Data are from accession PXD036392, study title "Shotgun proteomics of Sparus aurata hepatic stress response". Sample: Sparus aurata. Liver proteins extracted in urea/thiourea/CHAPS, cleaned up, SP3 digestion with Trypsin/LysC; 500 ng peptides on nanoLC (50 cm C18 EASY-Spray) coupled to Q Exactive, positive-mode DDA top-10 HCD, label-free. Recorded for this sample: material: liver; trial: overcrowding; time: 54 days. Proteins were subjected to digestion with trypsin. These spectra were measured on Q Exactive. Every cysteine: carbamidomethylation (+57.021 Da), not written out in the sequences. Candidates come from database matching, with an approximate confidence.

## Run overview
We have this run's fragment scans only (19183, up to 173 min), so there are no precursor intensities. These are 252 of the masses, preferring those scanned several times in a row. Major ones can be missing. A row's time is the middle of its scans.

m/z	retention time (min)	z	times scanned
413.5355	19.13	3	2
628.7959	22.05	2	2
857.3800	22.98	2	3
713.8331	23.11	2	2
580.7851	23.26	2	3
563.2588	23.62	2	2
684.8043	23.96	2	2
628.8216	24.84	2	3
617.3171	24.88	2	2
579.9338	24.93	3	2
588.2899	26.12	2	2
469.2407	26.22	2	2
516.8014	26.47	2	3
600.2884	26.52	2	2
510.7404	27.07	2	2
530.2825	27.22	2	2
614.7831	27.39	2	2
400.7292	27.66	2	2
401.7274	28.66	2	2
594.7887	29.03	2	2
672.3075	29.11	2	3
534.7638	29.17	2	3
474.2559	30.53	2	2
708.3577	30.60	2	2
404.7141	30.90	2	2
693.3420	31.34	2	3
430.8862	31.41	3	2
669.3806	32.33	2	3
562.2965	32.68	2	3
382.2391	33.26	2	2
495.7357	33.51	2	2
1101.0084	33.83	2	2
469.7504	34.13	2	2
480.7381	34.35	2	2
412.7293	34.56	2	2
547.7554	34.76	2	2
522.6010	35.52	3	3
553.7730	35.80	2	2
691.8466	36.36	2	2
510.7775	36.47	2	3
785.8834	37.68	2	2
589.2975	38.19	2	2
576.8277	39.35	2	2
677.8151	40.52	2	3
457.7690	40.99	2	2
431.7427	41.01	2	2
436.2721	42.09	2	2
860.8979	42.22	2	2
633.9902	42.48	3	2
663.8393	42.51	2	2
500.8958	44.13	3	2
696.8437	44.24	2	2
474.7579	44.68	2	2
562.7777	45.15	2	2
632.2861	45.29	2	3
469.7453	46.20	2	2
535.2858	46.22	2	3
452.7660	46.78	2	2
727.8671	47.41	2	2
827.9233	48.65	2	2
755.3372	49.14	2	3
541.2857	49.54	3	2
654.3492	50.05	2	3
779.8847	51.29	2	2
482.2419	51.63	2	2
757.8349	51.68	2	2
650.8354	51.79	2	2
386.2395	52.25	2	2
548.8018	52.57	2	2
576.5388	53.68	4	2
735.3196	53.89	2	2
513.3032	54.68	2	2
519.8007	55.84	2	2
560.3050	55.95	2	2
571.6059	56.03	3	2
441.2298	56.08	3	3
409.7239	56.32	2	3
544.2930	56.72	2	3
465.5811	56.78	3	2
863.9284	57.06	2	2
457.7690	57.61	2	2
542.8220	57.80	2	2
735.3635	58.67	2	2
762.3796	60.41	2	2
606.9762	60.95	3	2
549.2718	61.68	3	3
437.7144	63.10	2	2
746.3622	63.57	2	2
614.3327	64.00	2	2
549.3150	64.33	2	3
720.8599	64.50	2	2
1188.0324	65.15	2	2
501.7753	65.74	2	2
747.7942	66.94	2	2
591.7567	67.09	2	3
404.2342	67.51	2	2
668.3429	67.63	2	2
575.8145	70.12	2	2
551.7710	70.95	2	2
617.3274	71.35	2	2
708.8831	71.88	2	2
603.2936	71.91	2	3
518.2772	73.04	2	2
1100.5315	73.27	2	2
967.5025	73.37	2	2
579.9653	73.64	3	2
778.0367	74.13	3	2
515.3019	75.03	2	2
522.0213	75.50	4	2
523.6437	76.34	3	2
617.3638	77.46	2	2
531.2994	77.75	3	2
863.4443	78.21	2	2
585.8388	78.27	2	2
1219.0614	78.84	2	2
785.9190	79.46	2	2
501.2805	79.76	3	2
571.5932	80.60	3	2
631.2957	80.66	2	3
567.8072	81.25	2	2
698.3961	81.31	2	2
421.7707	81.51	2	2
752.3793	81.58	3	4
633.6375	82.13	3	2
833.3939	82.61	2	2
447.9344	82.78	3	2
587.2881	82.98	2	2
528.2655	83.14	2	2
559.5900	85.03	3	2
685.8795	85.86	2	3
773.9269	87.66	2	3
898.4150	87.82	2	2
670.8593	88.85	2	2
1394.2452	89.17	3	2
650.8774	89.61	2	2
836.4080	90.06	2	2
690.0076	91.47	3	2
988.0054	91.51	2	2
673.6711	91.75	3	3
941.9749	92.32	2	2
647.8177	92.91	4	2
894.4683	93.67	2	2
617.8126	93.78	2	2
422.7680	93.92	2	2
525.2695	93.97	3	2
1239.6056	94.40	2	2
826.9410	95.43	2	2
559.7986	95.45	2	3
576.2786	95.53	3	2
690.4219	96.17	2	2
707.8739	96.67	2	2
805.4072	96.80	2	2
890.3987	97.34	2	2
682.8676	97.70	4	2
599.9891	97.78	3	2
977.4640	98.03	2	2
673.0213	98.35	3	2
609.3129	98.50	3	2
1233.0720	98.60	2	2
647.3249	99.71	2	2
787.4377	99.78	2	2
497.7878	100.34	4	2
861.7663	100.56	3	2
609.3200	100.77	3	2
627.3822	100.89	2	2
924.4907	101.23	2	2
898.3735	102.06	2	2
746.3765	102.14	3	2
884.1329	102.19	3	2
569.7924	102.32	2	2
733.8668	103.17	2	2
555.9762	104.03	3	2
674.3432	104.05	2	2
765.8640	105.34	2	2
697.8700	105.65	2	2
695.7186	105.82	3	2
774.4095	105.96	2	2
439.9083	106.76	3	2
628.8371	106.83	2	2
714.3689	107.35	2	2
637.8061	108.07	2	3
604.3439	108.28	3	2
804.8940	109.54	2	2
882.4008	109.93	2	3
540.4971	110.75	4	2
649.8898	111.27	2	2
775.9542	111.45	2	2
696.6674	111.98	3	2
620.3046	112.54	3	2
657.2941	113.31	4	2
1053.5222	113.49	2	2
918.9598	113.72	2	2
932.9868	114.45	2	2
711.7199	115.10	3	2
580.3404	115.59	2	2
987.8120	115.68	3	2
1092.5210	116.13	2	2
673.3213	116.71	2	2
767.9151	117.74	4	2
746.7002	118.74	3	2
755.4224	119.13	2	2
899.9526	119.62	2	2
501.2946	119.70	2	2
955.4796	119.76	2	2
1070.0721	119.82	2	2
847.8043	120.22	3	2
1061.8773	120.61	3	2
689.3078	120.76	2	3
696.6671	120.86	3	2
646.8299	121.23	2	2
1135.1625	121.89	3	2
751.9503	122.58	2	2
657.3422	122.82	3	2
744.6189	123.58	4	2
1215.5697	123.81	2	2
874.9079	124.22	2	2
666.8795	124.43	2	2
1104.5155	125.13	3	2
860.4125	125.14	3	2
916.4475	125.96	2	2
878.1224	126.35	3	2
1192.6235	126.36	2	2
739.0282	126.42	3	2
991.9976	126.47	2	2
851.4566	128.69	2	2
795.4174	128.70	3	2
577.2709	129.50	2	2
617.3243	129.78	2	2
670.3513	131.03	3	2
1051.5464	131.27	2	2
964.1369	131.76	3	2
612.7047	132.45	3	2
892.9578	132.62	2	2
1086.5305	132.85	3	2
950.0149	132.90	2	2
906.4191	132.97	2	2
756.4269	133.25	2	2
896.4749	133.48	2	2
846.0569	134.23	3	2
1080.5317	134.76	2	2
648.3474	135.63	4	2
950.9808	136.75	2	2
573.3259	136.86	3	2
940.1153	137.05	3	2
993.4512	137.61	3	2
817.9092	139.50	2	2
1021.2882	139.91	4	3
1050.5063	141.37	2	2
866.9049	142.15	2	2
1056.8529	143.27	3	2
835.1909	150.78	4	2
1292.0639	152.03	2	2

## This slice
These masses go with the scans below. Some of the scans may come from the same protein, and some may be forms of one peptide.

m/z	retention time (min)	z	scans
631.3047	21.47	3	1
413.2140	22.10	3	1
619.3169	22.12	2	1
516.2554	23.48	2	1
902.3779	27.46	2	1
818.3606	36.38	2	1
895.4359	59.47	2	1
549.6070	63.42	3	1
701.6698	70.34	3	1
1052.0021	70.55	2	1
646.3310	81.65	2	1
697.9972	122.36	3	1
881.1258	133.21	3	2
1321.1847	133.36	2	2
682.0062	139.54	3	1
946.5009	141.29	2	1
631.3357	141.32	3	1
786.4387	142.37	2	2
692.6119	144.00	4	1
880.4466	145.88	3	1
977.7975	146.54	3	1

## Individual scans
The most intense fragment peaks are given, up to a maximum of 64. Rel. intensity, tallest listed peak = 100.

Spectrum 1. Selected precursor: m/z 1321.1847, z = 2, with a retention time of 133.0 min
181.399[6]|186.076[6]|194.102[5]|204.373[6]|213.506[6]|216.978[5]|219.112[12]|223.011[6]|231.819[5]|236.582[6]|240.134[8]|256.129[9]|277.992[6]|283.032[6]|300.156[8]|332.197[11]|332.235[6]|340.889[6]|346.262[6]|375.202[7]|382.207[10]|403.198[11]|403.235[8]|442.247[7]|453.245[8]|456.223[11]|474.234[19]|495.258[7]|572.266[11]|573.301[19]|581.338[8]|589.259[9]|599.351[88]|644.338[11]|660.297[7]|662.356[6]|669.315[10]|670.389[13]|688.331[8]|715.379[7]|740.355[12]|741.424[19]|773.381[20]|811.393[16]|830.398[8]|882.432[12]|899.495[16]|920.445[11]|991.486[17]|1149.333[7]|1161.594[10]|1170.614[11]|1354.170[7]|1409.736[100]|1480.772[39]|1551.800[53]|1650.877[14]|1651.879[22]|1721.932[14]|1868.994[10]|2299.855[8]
Putative peptide: AFLADPSAFAVAAPAAAAESAAAPAAAAAK
Assignment confidence: 0.90
Source protein: 60S acidic ribosomal protein P0 (RPLP0, A0A671TJZ8)
Fragment assignments: 599.35: y7, 670.39: y8 +A, 741.42: y9 +A, 899.50: y11 +SA, 1170.61: y14 +AAE, 1409.74: y17 +PAA, 1480.77: y18 +A, 1551.80: y19 +A, 1650.88: y20 +V, 1721.93: y21 +A, 1868.99: y22 +F, 219.11: b2 +AF, 332.20: b3 +L, 403.24: b4 +A, 773.38: b8, 920.45: b9 +F, 991.49: b10 +A, 1161.59: b12 +VA, 240.13: internal AAP, 256.13: internal PSA, 300.16: internal LAD, 382.21: internal PAAAA, 403.20: internal PSAF, 453.25: internal PAAAAA, 474.23: internal PSAFA, 573.30: internal PSAFAV, 1651.88: y20 iso1

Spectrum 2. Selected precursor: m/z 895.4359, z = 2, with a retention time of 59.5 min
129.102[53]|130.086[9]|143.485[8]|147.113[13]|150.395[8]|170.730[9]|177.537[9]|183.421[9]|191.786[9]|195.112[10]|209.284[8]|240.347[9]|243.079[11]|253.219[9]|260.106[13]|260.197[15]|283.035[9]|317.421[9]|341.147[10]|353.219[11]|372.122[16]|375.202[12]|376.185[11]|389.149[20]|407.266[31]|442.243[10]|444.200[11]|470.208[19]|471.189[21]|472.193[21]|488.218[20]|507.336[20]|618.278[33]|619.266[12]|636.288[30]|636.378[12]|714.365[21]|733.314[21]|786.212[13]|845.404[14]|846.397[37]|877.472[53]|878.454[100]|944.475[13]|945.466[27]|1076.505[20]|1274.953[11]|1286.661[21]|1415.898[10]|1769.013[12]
Putative peptide: KIEEDVMVLDDQNNK
Assignment confidence: 0.99
Source protein: Myosin-9 (MYH9, A0A671YF98)
Fragment assignments: 147.11: y1 +K, 375.20: y3 +NN, 618.28: y5 +DQ, 733.31: y6 +D, 846.40: y7 +L, 945.47: y8 +V, 1076.51: y9 +M, 714.37: b6, 845.40: b7 +M, 944.48: b8 +V, 129.10: y1-H2O, 130.09: y1-NH3, 353.22: b3-H2O

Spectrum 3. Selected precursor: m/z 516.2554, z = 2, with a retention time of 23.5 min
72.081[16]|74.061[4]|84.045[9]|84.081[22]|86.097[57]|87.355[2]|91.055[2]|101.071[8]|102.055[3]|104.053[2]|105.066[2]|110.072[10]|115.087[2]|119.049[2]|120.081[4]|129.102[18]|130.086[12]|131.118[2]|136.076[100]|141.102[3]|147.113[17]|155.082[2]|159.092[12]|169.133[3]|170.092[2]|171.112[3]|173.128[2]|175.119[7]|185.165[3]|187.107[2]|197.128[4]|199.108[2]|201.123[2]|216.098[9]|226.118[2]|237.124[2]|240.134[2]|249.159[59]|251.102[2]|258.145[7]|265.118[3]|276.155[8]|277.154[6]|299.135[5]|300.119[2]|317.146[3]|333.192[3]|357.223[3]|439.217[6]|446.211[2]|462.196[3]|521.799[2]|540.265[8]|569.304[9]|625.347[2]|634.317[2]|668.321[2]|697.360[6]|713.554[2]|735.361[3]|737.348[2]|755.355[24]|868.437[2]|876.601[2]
Putative peptide: YISQTYEK
Assignment confidence: 0.99
Source protein: IQ motif containing GTPase activating protein 2 (IQGAP2, A0A671TM12)
Fragment assignments: 147.11: y1 +K, 276.16: y2 +E, 439.22: y3 +Y, 540.27: y4 +T, 668.32: y5 +Q, 755.36: y6 +S, 868.44: y7 +I, 277.15: b2 +YI, 129.10: y1-H2O, 130.09: y1-NH3, 258.15: y2-H2O, 737.35: y6-H2O, 249.16: a2, 173.13: internal IS-CO, 201.12: internal IS, 216.10: internal SQ, 237.12: internal TY-CO, 265.12: internal TY, 299.14: internal SQT-H2O, 317.15: internal SQT, 74.06: imm. T, 84.05: imm. E-H2O, 84.08: imm. K-NH3, 86.10: imm. L/I, 101.07: imm. Q, 102.06: imm. E, 136.08: imm. Y

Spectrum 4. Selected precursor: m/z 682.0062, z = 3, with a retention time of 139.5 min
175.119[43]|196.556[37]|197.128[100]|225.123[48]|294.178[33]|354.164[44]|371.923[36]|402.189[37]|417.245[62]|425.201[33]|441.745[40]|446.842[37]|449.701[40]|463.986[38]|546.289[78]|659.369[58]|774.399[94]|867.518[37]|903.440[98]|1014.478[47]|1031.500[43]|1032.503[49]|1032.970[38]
Putative peptide: ELEAQLSELQEDLELER
Assignment confidence: 0.90
Source protein: Myosin-9 (MYH9, A0A671YF98)
Fragment assignments: 175.12: y1 +R, 417.25: y3 +LE, 546.29: y4 +E, 659.37: y5 +L, 774.40: y6 +D, 903.44: y7 +E, 1031.50: y8 +Q, 1014.48: y8-NH3, 225.12: b2-H2O, 354.16: b3-H2O, 425.20: b4-H2O, 1032.50: y8 iso1

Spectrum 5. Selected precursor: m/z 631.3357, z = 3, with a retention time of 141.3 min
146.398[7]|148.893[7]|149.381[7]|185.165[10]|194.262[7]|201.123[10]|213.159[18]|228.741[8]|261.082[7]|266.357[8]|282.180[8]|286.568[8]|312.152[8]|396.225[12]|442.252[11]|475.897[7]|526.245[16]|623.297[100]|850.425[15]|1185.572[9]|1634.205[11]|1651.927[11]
Putative peptide: VLNSIVSSLENIPYGMR
Assignment confidence: 0.90
Source protein: IQ motif containing GTPase activating protein 2 (IQGAP2, A0A671TM12)
Fragment assignments: 526.25: y4, 623.30: y5 +P, 312.15: y5++, 850.43: y7 +NI, 213.16: b2 +VL, 396.23: b4-H2O, 185.17: a2, 201.12: internal SI

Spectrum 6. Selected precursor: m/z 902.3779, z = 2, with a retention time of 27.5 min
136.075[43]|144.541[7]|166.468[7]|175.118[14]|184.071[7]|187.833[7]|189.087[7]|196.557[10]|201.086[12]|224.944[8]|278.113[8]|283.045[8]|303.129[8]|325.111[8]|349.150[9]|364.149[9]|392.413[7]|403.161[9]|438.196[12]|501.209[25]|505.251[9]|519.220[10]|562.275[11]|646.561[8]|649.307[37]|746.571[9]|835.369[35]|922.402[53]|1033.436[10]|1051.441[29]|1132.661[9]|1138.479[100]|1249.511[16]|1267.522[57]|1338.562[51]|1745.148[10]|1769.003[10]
Putative peptide: STGGYAESESGESGAMQR
Assignment confidence: 0.99
Source protein: Sorting nexin (SNX9, A0A671Y6U7)
Fragment assignments: 175.12: y1 +R, 505.25: y4 +AMQ, 562.28: y5 +G, 649.31: y6 +S, 835.37: y8 +GE, 922.40: y9 +S, 1051.44: y10 +E, 1138.48: y11 +S, 1267.52: y12 +E, 1338.56: y13 +A, 189.09: b2 +ST, 303.13: b4 +GG, 1033.44: y10-H2O, 1249.51: y12-H2O, 519.22: b6-H2O, 201.09: internal AE, 278.11: internal GGY, 349.15: internal GGYA, 364.15: internal YAE, 136.08: imm. Y

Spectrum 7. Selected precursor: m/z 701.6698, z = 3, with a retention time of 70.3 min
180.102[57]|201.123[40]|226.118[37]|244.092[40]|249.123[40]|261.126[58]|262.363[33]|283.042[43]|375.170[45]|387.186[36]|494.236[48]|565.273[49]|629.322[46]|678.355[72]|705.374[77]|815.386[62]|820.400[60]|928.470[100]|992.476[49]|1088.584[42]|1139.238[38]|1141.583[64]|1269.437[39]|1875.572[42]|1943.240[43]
Putative peptide: NIHEALAQDYQDTLSQEK
Assignment confidence: 0.90
Source protein: IQ motif containing GTPase activating protein 2 (IQGAP2, A0A671TM12)
Fragment assignments: 705.37: y6, 820.40: y7 +D, 494.24: b4, 565.27: b5 +A, 678.36: b6 +L, 992.48: b9 +AQD, 387.19: y3-NH3

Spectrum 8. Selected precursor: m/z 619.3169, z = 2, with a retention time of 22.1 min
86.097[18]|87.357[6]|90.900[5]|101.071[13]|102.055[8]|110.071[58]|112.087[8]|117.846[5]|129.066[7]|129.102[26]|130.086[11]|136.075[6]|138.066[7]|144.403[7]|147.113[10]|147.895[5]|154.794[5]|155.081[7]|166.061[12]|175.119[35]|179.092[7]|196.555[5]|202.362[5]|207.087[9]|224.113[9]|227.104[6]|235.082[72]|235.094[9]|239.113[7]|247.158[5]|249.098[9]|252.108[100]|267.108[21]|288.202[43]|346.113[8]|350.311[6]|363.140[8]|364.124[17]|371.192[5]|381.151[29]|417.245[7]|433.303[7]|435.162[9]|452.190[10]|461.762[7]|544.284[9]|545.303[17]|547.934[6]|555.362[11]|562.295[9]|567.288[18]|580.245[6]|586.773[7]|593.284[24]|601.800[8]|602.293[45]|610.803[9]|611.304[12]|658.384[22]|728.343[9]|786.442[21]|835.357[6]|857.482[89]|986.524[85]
Putative peptide: NHEAQIQEIR
Assignment confidence: 0.99
Source protein: a variant or close relative of Myosin-9 (MYH9, A0A671YF98)
Fragment assignments: 175.12: y1 +R, 288.20: y2 +I, 417.25: y3 +E, 545.30: y4 +Q, 658.38: y5 +I, 786.44: y6 +Q, 857.48: y7 +A, 986.52: y8 +E, 562.30: y9++ +H, 252.11: b2 +NH, 381.15: b3 +E, 452.19: b4 +A, 580.25: b5 +Q, 235.08: b2-NH3, 363.14: b3-H2O, 364.12: b3-NH3, 435.16: b4-NH3, 224.11: a2, 610.80: p-NH3++, 239.11: internal HE-CO, 249.10: internal HE-H2O, 267.11: internal HE, 371.19: internal IQE, 86.10: imm. L/I, 101.07: imm. Q, 102.06: imm. E, 110.07: imm. H, 112.09: imm. R-NH3, 611.30: p-NH3++ iso1

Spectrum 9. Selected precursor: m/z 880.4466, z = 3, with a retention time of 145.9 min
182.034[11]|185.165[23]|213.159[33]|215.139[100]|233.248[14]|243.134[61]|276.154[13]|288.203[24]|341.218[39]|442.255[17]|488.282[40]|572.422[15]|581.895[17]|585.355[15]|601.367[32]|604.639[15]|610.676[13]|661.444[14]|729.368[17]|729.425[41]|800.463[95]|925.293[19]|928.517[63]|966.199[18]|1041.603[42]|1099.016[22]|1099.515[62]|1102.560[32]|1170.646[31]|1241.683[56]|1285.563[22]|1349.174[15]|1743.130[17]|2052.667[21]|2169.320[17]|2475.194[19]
Putative peptide: LEGDFTEIHDQIAELQAQIAELR
Assignment confidence: 0.99
Source protein: a variant or close relative of Myosin-9 (MYH9, A0A671YF98)
Fragment assignments: 288.20: y2 +LR, 488.28: y4 +AE, 601.37: y5 +I, 729.43: y6 +Q, 800.46: y7 +A, 928.52: y8 +Q, 1041.60: y9 +L, 1170.65: y10 +E, 1241.68: y11 +A, 243.13: b2 +LE, 1285.56: b11, 215.14: a2

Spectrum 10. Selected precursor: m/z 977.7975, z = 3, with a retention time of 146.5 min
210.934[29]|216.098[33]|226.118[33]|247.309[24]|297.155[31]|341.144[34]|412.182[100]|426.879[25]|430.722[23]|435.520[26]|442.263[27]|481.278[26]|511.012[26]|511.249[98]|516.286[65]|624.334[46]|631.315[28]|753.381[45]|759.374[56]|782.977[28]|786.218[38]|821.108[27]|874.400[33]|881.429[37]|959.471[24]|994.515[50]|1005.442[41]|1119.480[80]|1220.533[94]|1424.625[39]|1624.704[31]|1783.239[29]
Putative peptide: DPQAVIEQLTDSPLGFTNMDQDNLNR
Assignment confidence: 0.99
Source protein: IQ motif containing GTPase activating protein 2 (IQGAP2, A0A671TM12)
Fragment assignments: 516.29: y4, 631.32: y5 +D, 759.37: y6 +Q, 874.40: y7 +D, 1005.44: y8 +M, 1119.48: y9 +N, 1220.53: y10 +T, 1424.63: y12 +GF, 341.14: b3 +DPQ, 412.18: b4 +A, 511.25: b5 +V, 624.33: b6 +I, 753.38: b7 +E, 881.43: b8 +Q, 994.52: b9 +L, 216.10: internal TN, 226.12: internal PQ, 297.16: internal PQA

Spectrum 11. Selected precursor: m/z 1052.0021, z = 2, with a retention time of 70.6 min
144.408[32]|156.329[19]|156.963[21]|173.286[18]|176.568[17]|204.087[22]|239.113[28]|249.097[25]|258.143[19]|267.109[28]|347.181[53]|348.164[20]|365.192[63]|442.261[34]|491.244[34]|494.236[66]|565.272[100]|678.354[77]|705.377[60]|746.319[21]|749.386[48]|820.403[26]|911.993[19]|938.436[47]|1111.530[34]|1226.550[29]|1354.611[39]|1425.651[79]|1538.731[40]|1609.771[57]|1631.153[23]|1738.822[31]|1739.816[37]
Same neutral mass as scan 7, at another charge and at about the same time. Recurring here: that scan's b4, b5, b6, y6 and y7.
Putative peptide: NIHEALAQDYQDTLSQEK
Assignment confidence: 0.99
Source protein: IQ motif containing GTPase activating protein 2 (IQGAP2, A0A671TM12)
Fragment assignments: 491.24: y4, 705.38: y6 +TL, 820.40: y7 +D, 1111.53: y9 +YQ, 1226.55: y10 +D, 1354.61: y11 +Q, 1425.65: y12 +A, 1538.73: y13 +L, 1609.77: y14 +A, 1738.82: y15 +E, 938.44: y16++ +H, 365.19: b3 +NIH, 494.24: b4 +E, 565.27: b5 +A, 678.35: b6 +L, 749.39: b7 +A, 258.14: y2-H2O, 347.18: b3-H2O, 348.16: b3-NH3, 239.11: internal HE-CO, 249.10: internal HE-H2O, 267.11: internal HE, 1739.82: y15 iso1

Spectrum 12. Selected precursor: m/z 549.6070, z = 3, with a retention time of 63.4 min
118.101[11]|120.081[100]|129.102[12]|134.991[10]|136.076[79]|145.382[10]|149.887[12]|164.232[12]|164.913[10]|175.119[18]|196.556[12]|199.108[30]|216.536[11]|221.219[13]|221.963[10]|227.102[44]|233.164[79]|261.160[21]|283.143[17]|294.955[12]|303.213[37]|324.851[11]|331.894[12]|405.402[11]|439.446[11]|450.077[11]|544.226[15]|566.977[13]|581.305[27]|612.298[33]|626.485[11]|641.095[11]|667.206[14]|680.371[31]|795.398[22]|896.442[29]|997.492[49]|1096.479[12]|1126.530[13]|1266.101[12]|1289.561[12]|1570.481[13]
Putative peptide: IFYPETTDVYDRK
Assignment confidence: 0.99
Source protein: IQ motif containing GTPase activating protein 2 (IQGAP2, A0A671TM12)
Fragment assignments: 303.21: y2 +RK, 581.31: y4 +YD, 680.37: y5 +V, 795.40: y6 +D, 896.44: y7 +T, 997.49: y8 +T, 1126.53: y9 +E, 612.30: y10++ +P, 261.16: b2 +IF, 129.10: y1-H2O, 233.16: a2, 199.11: internal PE-CO, 227.10: internal PE, 544.23: internal PETTD, 120.08: imm. F, 136.08: imm. Y

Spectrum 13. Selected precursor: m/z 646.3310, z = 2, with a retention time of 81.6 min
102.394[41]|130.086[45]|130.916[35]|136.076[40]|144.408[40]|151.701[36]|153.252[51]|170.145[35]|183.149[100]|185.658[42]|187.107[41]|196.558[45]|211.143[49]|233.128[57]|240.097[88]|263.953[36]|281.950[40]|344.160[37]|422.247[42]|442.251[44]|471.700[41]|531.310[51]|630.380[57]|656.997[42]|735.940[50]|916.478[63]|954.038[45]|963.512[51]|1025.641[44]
Putative peptide: EQADFAVEALAK
Assignment confidence: 0.75
Runners-up: something else (0.25)
Source protein: a variant or close relative of Myosin-9 (MYH9, A0A671YF98), if the peptide is right
Fragment assignments: 531.31: y5, 630.38: y6 +V, 963.51: y9 +DFA, 130.09: y1-NH3, 240.10: b2-H2O

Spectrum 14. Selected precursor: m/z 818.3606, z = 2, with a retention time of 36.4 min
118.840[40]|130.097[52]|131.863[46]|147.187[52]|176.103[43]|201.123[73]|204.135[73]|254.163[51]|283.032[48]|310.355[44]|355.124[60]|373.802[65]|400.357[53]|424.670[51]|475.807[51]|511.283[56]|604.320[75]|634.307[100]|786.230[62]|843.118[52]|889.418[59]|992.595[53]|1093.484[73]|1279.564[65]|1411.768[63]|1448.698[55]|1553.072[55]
Putative peptide: VEQDAGCLETAEEGK
Assignment confidence: 0.90
Source protein: Myosin-9 (MYH9, A0A671YF98)
Fragment assignments: 204.14: y2 +GK, 634.31: y6, 1093.48: y10, 1279.56: y12 +DA, 201.12: a2

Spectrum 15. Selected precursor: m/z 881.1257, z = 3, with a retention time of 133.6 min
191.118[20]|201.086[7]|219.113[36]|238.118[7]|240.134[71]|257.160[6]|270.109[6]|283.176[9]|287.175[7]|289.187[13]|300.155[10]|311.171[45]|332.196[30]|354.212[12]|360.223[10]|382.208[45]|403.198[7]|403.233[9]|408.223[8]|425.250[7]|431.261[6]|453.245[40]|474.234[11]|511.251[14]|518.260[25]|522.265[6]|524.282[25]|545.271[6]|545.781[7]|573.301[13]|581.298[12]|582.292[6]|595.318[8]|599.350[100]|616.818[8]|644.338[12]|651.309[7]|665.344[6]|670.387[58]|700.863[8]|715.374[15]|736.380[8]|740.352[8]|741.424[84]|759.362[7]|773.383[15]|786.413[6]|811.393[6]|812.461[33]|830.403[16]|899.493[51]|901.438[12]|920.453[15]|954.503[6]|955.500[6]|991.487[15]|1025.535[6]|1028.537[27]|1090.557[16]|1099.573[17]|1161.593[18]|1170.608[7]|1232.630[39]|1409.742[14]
The same neutral mass as scan 1, in a different charge state. Shared peaks include that scan's b10, b12, y7, y8, y9, y11, y14 and y17.
Putative peptide: AFLADPSAFAVAAPAAAAESAAAPAAAAAK
Assignment confidence: 0.99
Source protein: 60S acidic ribosomal protein P0 (RPLP0, A0A671TJZ8)
Fragment assignments: 289.19: y3 +AAK, 360.22: y4 +A, 431.26: y5 +A, 599.35: y7 +PA, 670.39: y8 +A, 741.42: y9 +A, 812.46: y10 +A, 899.49: y11 +S, 1028.54: y12 +E, 1099.57: y13 +A, 1170.61: y14 +A, 1409.74: y17 +PAA, 219.11: b2 +AF, 332.20: b3 +L, 403.23: b4 +A, 518.26: b5 +D, 773.38: b8 +PSA, 920.45: b9 +F, 991.49: b10 +A, 1090.56: b11 +V, 1161.59: b12 +A, 1232.63: b13 +A, 191.12: a2, 201.09: internal AE, 240.13: internal AAP, 300.16: internal LAD, 311.17: internal AAPA, 382.21: internal PAAAA, 403.20: internal PSAF, 453.25: internal PAAAAA, 474.23: internal PSAFA, 511.25: internal PAAAAE, 573.30: internal PSAFAV

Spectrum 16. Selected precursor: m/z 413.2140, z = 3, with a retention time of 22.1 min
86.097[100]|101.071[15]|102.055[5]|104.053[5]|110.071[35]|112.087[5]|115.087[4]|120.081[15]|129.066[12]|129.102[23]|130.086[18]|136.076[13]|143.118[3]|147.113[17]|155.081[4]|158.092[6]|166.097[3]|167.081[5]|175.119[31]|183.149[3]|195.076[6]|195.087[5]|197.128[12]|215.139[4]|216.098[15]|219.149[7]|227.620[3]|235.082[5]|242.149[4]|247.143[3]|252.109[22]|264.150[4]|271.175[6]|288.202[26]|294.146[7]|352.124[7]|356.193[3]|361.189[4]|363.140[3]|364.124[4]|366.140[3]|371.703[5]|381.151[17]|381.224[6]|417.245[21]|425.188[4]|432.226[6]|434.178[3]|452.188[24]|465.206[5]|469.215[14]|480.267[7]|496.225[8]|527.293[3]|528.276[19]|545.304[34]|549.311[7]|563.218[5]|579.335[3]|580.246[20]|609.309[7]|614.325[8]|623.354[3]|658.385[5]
Same neutral mass as scan 8, in a different charge state and at about the same time. The peaks in common include that scan's b3, b4, b5, y1, y2, y3, y4 and y5.
Putative peptide: NHEAQIQEIR
Assignment confidence: 0.99
Source protein: a variant or close relative of Myosin-9 (MYH9, A0A671YF98)
Fragment assignments: 175.12: y1 +R, 288.20: y2 +I, 417.25: y3 +E, 545.30: y4 +Q, 658.39: y5 +I, 252.11: b2 +NH, 381.15: b3 +E, 452.19: b4 +A, 580.25: b5 +Q, 158.09: y1-NH3, 271.18: y2-NH3, 527.29: y4-H2O, 528.28: y4-NH3, 264.15: y4-H2O++, 235.08: b2-NH3, 363.14: b3-H2O, 364.12: b3-NH3, 434.18: b4-H2O, 563.22: b5-NH3, 242.15: internal QI, 86.10: imm. L/I, 101.07: imm. Q, 102.06: imm. E, 110.07: imm. H, 112.09: imm. R-NH3

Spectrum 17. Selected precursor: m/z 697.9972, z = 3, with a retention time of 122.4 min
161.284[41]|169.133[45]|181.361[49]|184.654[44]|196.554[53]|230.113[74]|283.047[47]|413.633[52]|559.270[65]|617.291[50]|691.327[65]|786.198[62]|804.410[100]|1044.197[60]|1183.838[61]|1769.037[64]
Putative peptide: TQSELENVNCILNDVESK
Assignment confidence: 0.60
Runners-up: something else (0.40)
Source protein: Myosin-9 (MYH9, A0A671YF98), if the peptide is right
Fragment assignments: 691.33: y6, 804.41: y7 +L, 230.11: b2 +TQ, 559.27: b5 +SEL

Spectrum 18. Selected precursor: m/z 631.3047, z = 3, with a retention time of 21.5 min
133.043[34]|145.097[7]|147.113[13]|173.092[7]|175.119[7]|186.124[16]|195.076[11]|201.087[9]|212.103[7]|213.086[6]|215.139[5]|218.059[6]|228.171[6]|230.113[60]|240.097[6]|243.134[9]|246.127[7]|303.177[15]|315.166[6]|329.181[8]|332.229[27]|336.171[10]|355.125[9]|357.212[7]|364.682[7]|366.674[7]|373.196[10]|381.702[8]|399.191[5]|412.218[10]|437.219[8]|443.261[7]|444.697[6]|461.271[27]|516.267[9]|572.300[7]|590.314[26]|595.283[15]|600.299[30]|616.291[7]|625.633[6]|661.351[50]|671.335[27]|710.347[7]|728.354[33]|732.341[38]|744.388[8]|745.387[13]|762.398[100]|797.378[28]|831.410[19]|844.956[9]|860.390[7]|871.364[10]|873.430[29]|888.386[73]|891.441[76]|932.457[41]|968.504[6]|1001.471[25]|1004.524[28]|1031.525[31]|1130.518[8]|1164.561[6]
Putative peptide: KVEQDAGCLETAEEGKK
Assignment confidence: 0.99
Source protein: Myosin-9 (MYH9, A0A671YF98)
Fragment assignments: 147.11: y1 +K, 332.23: y3 +GK, 461.27: y4 +E, 590.31: y5 +E, 661.35: y6 +A, 762.40: y7 +T, 381.70: y7++, 891.44: y8 +E, 1004.52: y9 +L, 1164.56: y10 +C, 228.17: b2 +KV, 357.21: b3 +E, 600.30: b5 +QD, 671.34: b6 +A, 336.17: b6++, 728.35: b7 +G, 364.68: b7++, 888.39: b8 +C, 444.70: b8++, 1001.47: b9 +L, 1130.52: b10 +E, 443.26: y4-H2O, 572.30: y5-H2O, 744.39: y7-H2O, 873.43: y8-H2O, 437.22: y8-H2O++, 710.35: b7-H2O, 871.36: b8-NH3, 860.39: a8, 625.63: p-NH3+++, 145.10: internal TA-CO, 173.09: internal TA, 186.12: internal GK, 201.09: internal AE, 215.14: internal LE-CO, 218.06: internal GC, 243.13: internal LE, 315.17: internal EGK, 133.04: imm. C(cam)
Probably co-isolated: TQVTVHYEQR (2+), giving 175.12: y1, 230.11: b2, 303.18: y2, 329.18: b3, 595.28: y4, 732.34: y5, 831.41: y6, 932.46: y7, 1031.53: y8

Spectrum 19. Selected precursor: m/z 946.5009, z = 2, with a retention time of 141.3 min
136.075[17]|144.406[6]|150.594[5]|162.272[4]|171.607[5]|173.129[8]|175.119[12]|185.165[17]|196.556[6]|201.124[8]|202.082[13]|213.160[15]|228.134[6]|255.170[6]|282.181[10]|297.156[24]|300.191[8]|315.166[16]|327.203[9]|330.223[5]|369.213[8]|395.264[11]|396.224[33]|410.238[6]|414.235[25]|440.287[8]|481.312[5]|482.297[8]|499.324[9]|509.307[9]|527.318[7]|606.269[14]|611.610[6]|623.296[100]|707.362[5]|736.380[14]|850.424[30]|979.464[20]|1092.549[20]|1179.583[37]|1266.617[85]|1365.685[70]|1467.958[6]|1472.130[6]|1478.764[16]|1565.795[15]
The same neutral mass as scan 5, at another charge and at about the same time. Shared peaks include scan 5's b2, y5 and y7.
Putative peptide: VLNSIVSSLENIPYGMR
Assignment confidence: 0.99
Source protein: IQ motif containing GTPase activating protein 2 (IQGAP2, A0A671TM12)
Fragment assignments: 175.12: y1 +R, 623.30: y5, 736.38: y6 +I, 850.42: y7 +N, 979.46: y8 +E, 1092.55: y9 +L, 1179.58: y10 +S, 1266.62: y11 +S, 1365.69: y12 +V, 1478.76: y13 +I, 1565.80: y14 +S, 213.16: b2 +VL, 327.20: b3 +N, 414.24: b4 +S, 527.32: b5 +I, 606.27: y5-NH3, 396.22: b4-H2O, 509.31: b5-H2O, 185.17: a2, 499.32: a5, 173.13: internal SI-CO, 201.12: internal SI, 202.08: internal NS, 228.13: internal LN, 282.18: internal SIV-H2O, 297.16: internal LNS-H2O, 300.19: internal SIV, 315.17: internal LNS, 136.08: imm. Y

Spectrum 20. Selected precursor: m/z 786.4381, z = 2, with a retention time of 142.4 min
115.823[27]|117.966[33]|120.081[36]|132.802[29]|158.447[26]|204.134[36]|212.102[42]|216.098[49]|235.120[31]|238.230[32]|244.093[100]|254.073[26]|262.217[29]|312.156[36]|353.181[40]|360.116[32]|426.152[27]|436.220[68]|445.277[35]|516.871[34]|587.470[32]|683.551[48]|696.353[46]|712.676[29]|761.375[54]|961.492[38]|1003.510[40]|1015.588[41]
Putative peptide: NELSIELQSLLQGK
Assignment confidence: 0.90
Source protein: Myosin-9 (MYH9, A0A671YF98)
Fragment assignments: 204.13: y2 +GK, 445.28: y4 +LQ, 1015.59: y9, 244.09: b2 +NE, 216.10: a2

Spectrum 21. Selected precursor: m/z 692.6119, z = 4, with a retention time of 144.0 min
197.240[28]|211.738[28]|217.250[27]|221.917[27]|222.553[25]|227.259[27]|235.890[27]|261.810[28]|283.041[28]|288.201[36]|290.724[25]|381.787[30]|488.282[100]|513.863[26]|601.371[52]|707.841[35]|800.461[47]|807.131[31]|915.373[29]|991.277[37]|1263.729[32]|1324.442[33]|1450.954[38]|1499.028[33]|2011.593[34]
Compared with scan 9, the neutral mass is about 128.10 Da heavier. The peaks in common include that scan's y2, y4, y5 and y7.
Putative peptide: KLEGDFTEIHDQIAELQAQIAELR
Assignment confidence: 0.60
Runners-up: something else (0.40)
Source protein: a variant or close relative of Myosin-9 (MYH9, A0A671YF98), if the peptide is right
Fragment assignments: 288.20: y2 +LR, 488.28: y4 +AE, 601.37: y5 +I, 800.46: y7 +AQ

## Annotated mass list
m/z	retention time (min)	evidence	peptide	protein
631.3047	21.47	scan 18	KVEQDAGCLETAEEGKK	MYH9
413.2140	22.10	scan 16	NHEAQIQEIR	a variant or close relative of MYH9
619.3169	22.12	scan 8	NHEAQIQEIR	a variant or close relative of MYH9
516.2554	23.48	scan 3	YISQTYEK	IQGAP2
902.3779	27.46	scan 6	STGGYAESESGESGAMQR	SNX9
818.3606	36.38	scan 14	VEQDAGCLETAEEGK	MYH9
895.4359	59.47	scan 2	KIEEDVMVLDDQNNK	MYH9
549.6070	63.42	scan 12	IFYPETTDVYDRK	IQGAP2
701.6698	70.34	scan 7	NIHEALAQDYQDTLSQEK	IQGAP2
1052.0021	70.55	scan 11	NIHEALAQDYQDTLSQEK	IQGAP2
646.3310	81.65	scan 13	EQADFAVEALAK (uncertain)	a variant or close relative of MYH9, if the peptide is right
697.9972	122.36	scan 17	TQSELENVNCILNDVESK (uncertain)	MYH9, if the peptide is right
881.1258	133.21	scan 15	AFLADPSAFAVAAPAAAAESAAAPAAAAAK	RPLP0
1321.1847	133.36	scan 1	AFLADPSAFAVAAPAAAAESAAAPAAAAAK	RPLP0
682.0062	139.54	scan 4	ELEAQLSELQEDLELER	MYH9
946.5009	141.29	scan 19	VLNSIVSSLENIPYGMR	IQGAP2
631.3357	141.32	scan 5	VLNSIVSSLENIPYGMR	IQGAP2
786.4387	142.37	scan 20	NELSIELQSLLQGK	MYH9
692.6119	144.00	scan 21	KLEGDFTEIHDQIAELQAQIAELR (uncertain)	a variant or close relative of MYH9, if the peptide is right
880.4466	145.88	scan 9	LEGDFTEIHDQIAELQAQIAELR	a variant or close relative of MYH9
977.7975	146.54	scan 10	DPQAVIEQLTDSPLGFTNMDQDNLNR	IQGAP2

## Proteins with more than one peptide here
- Scans 2, 4, 8, 9, 14, 16, 18 and 20: 7 peptides of Myosin-9 (MYH9, A0A671YF98) or of its close relatives. Scans 13, 17 and 21 may belong here too.
- Scans 3, 5, 7, 10, 11, 12 and 19: 5 peptides of IQ motif containing GTPase activating protein 2 (IQGAP2, A0A671TM12). These scans cover residues 138-150, 256-273, 480-505, 1147-1163 and 1256-1263 of its 1662 residues.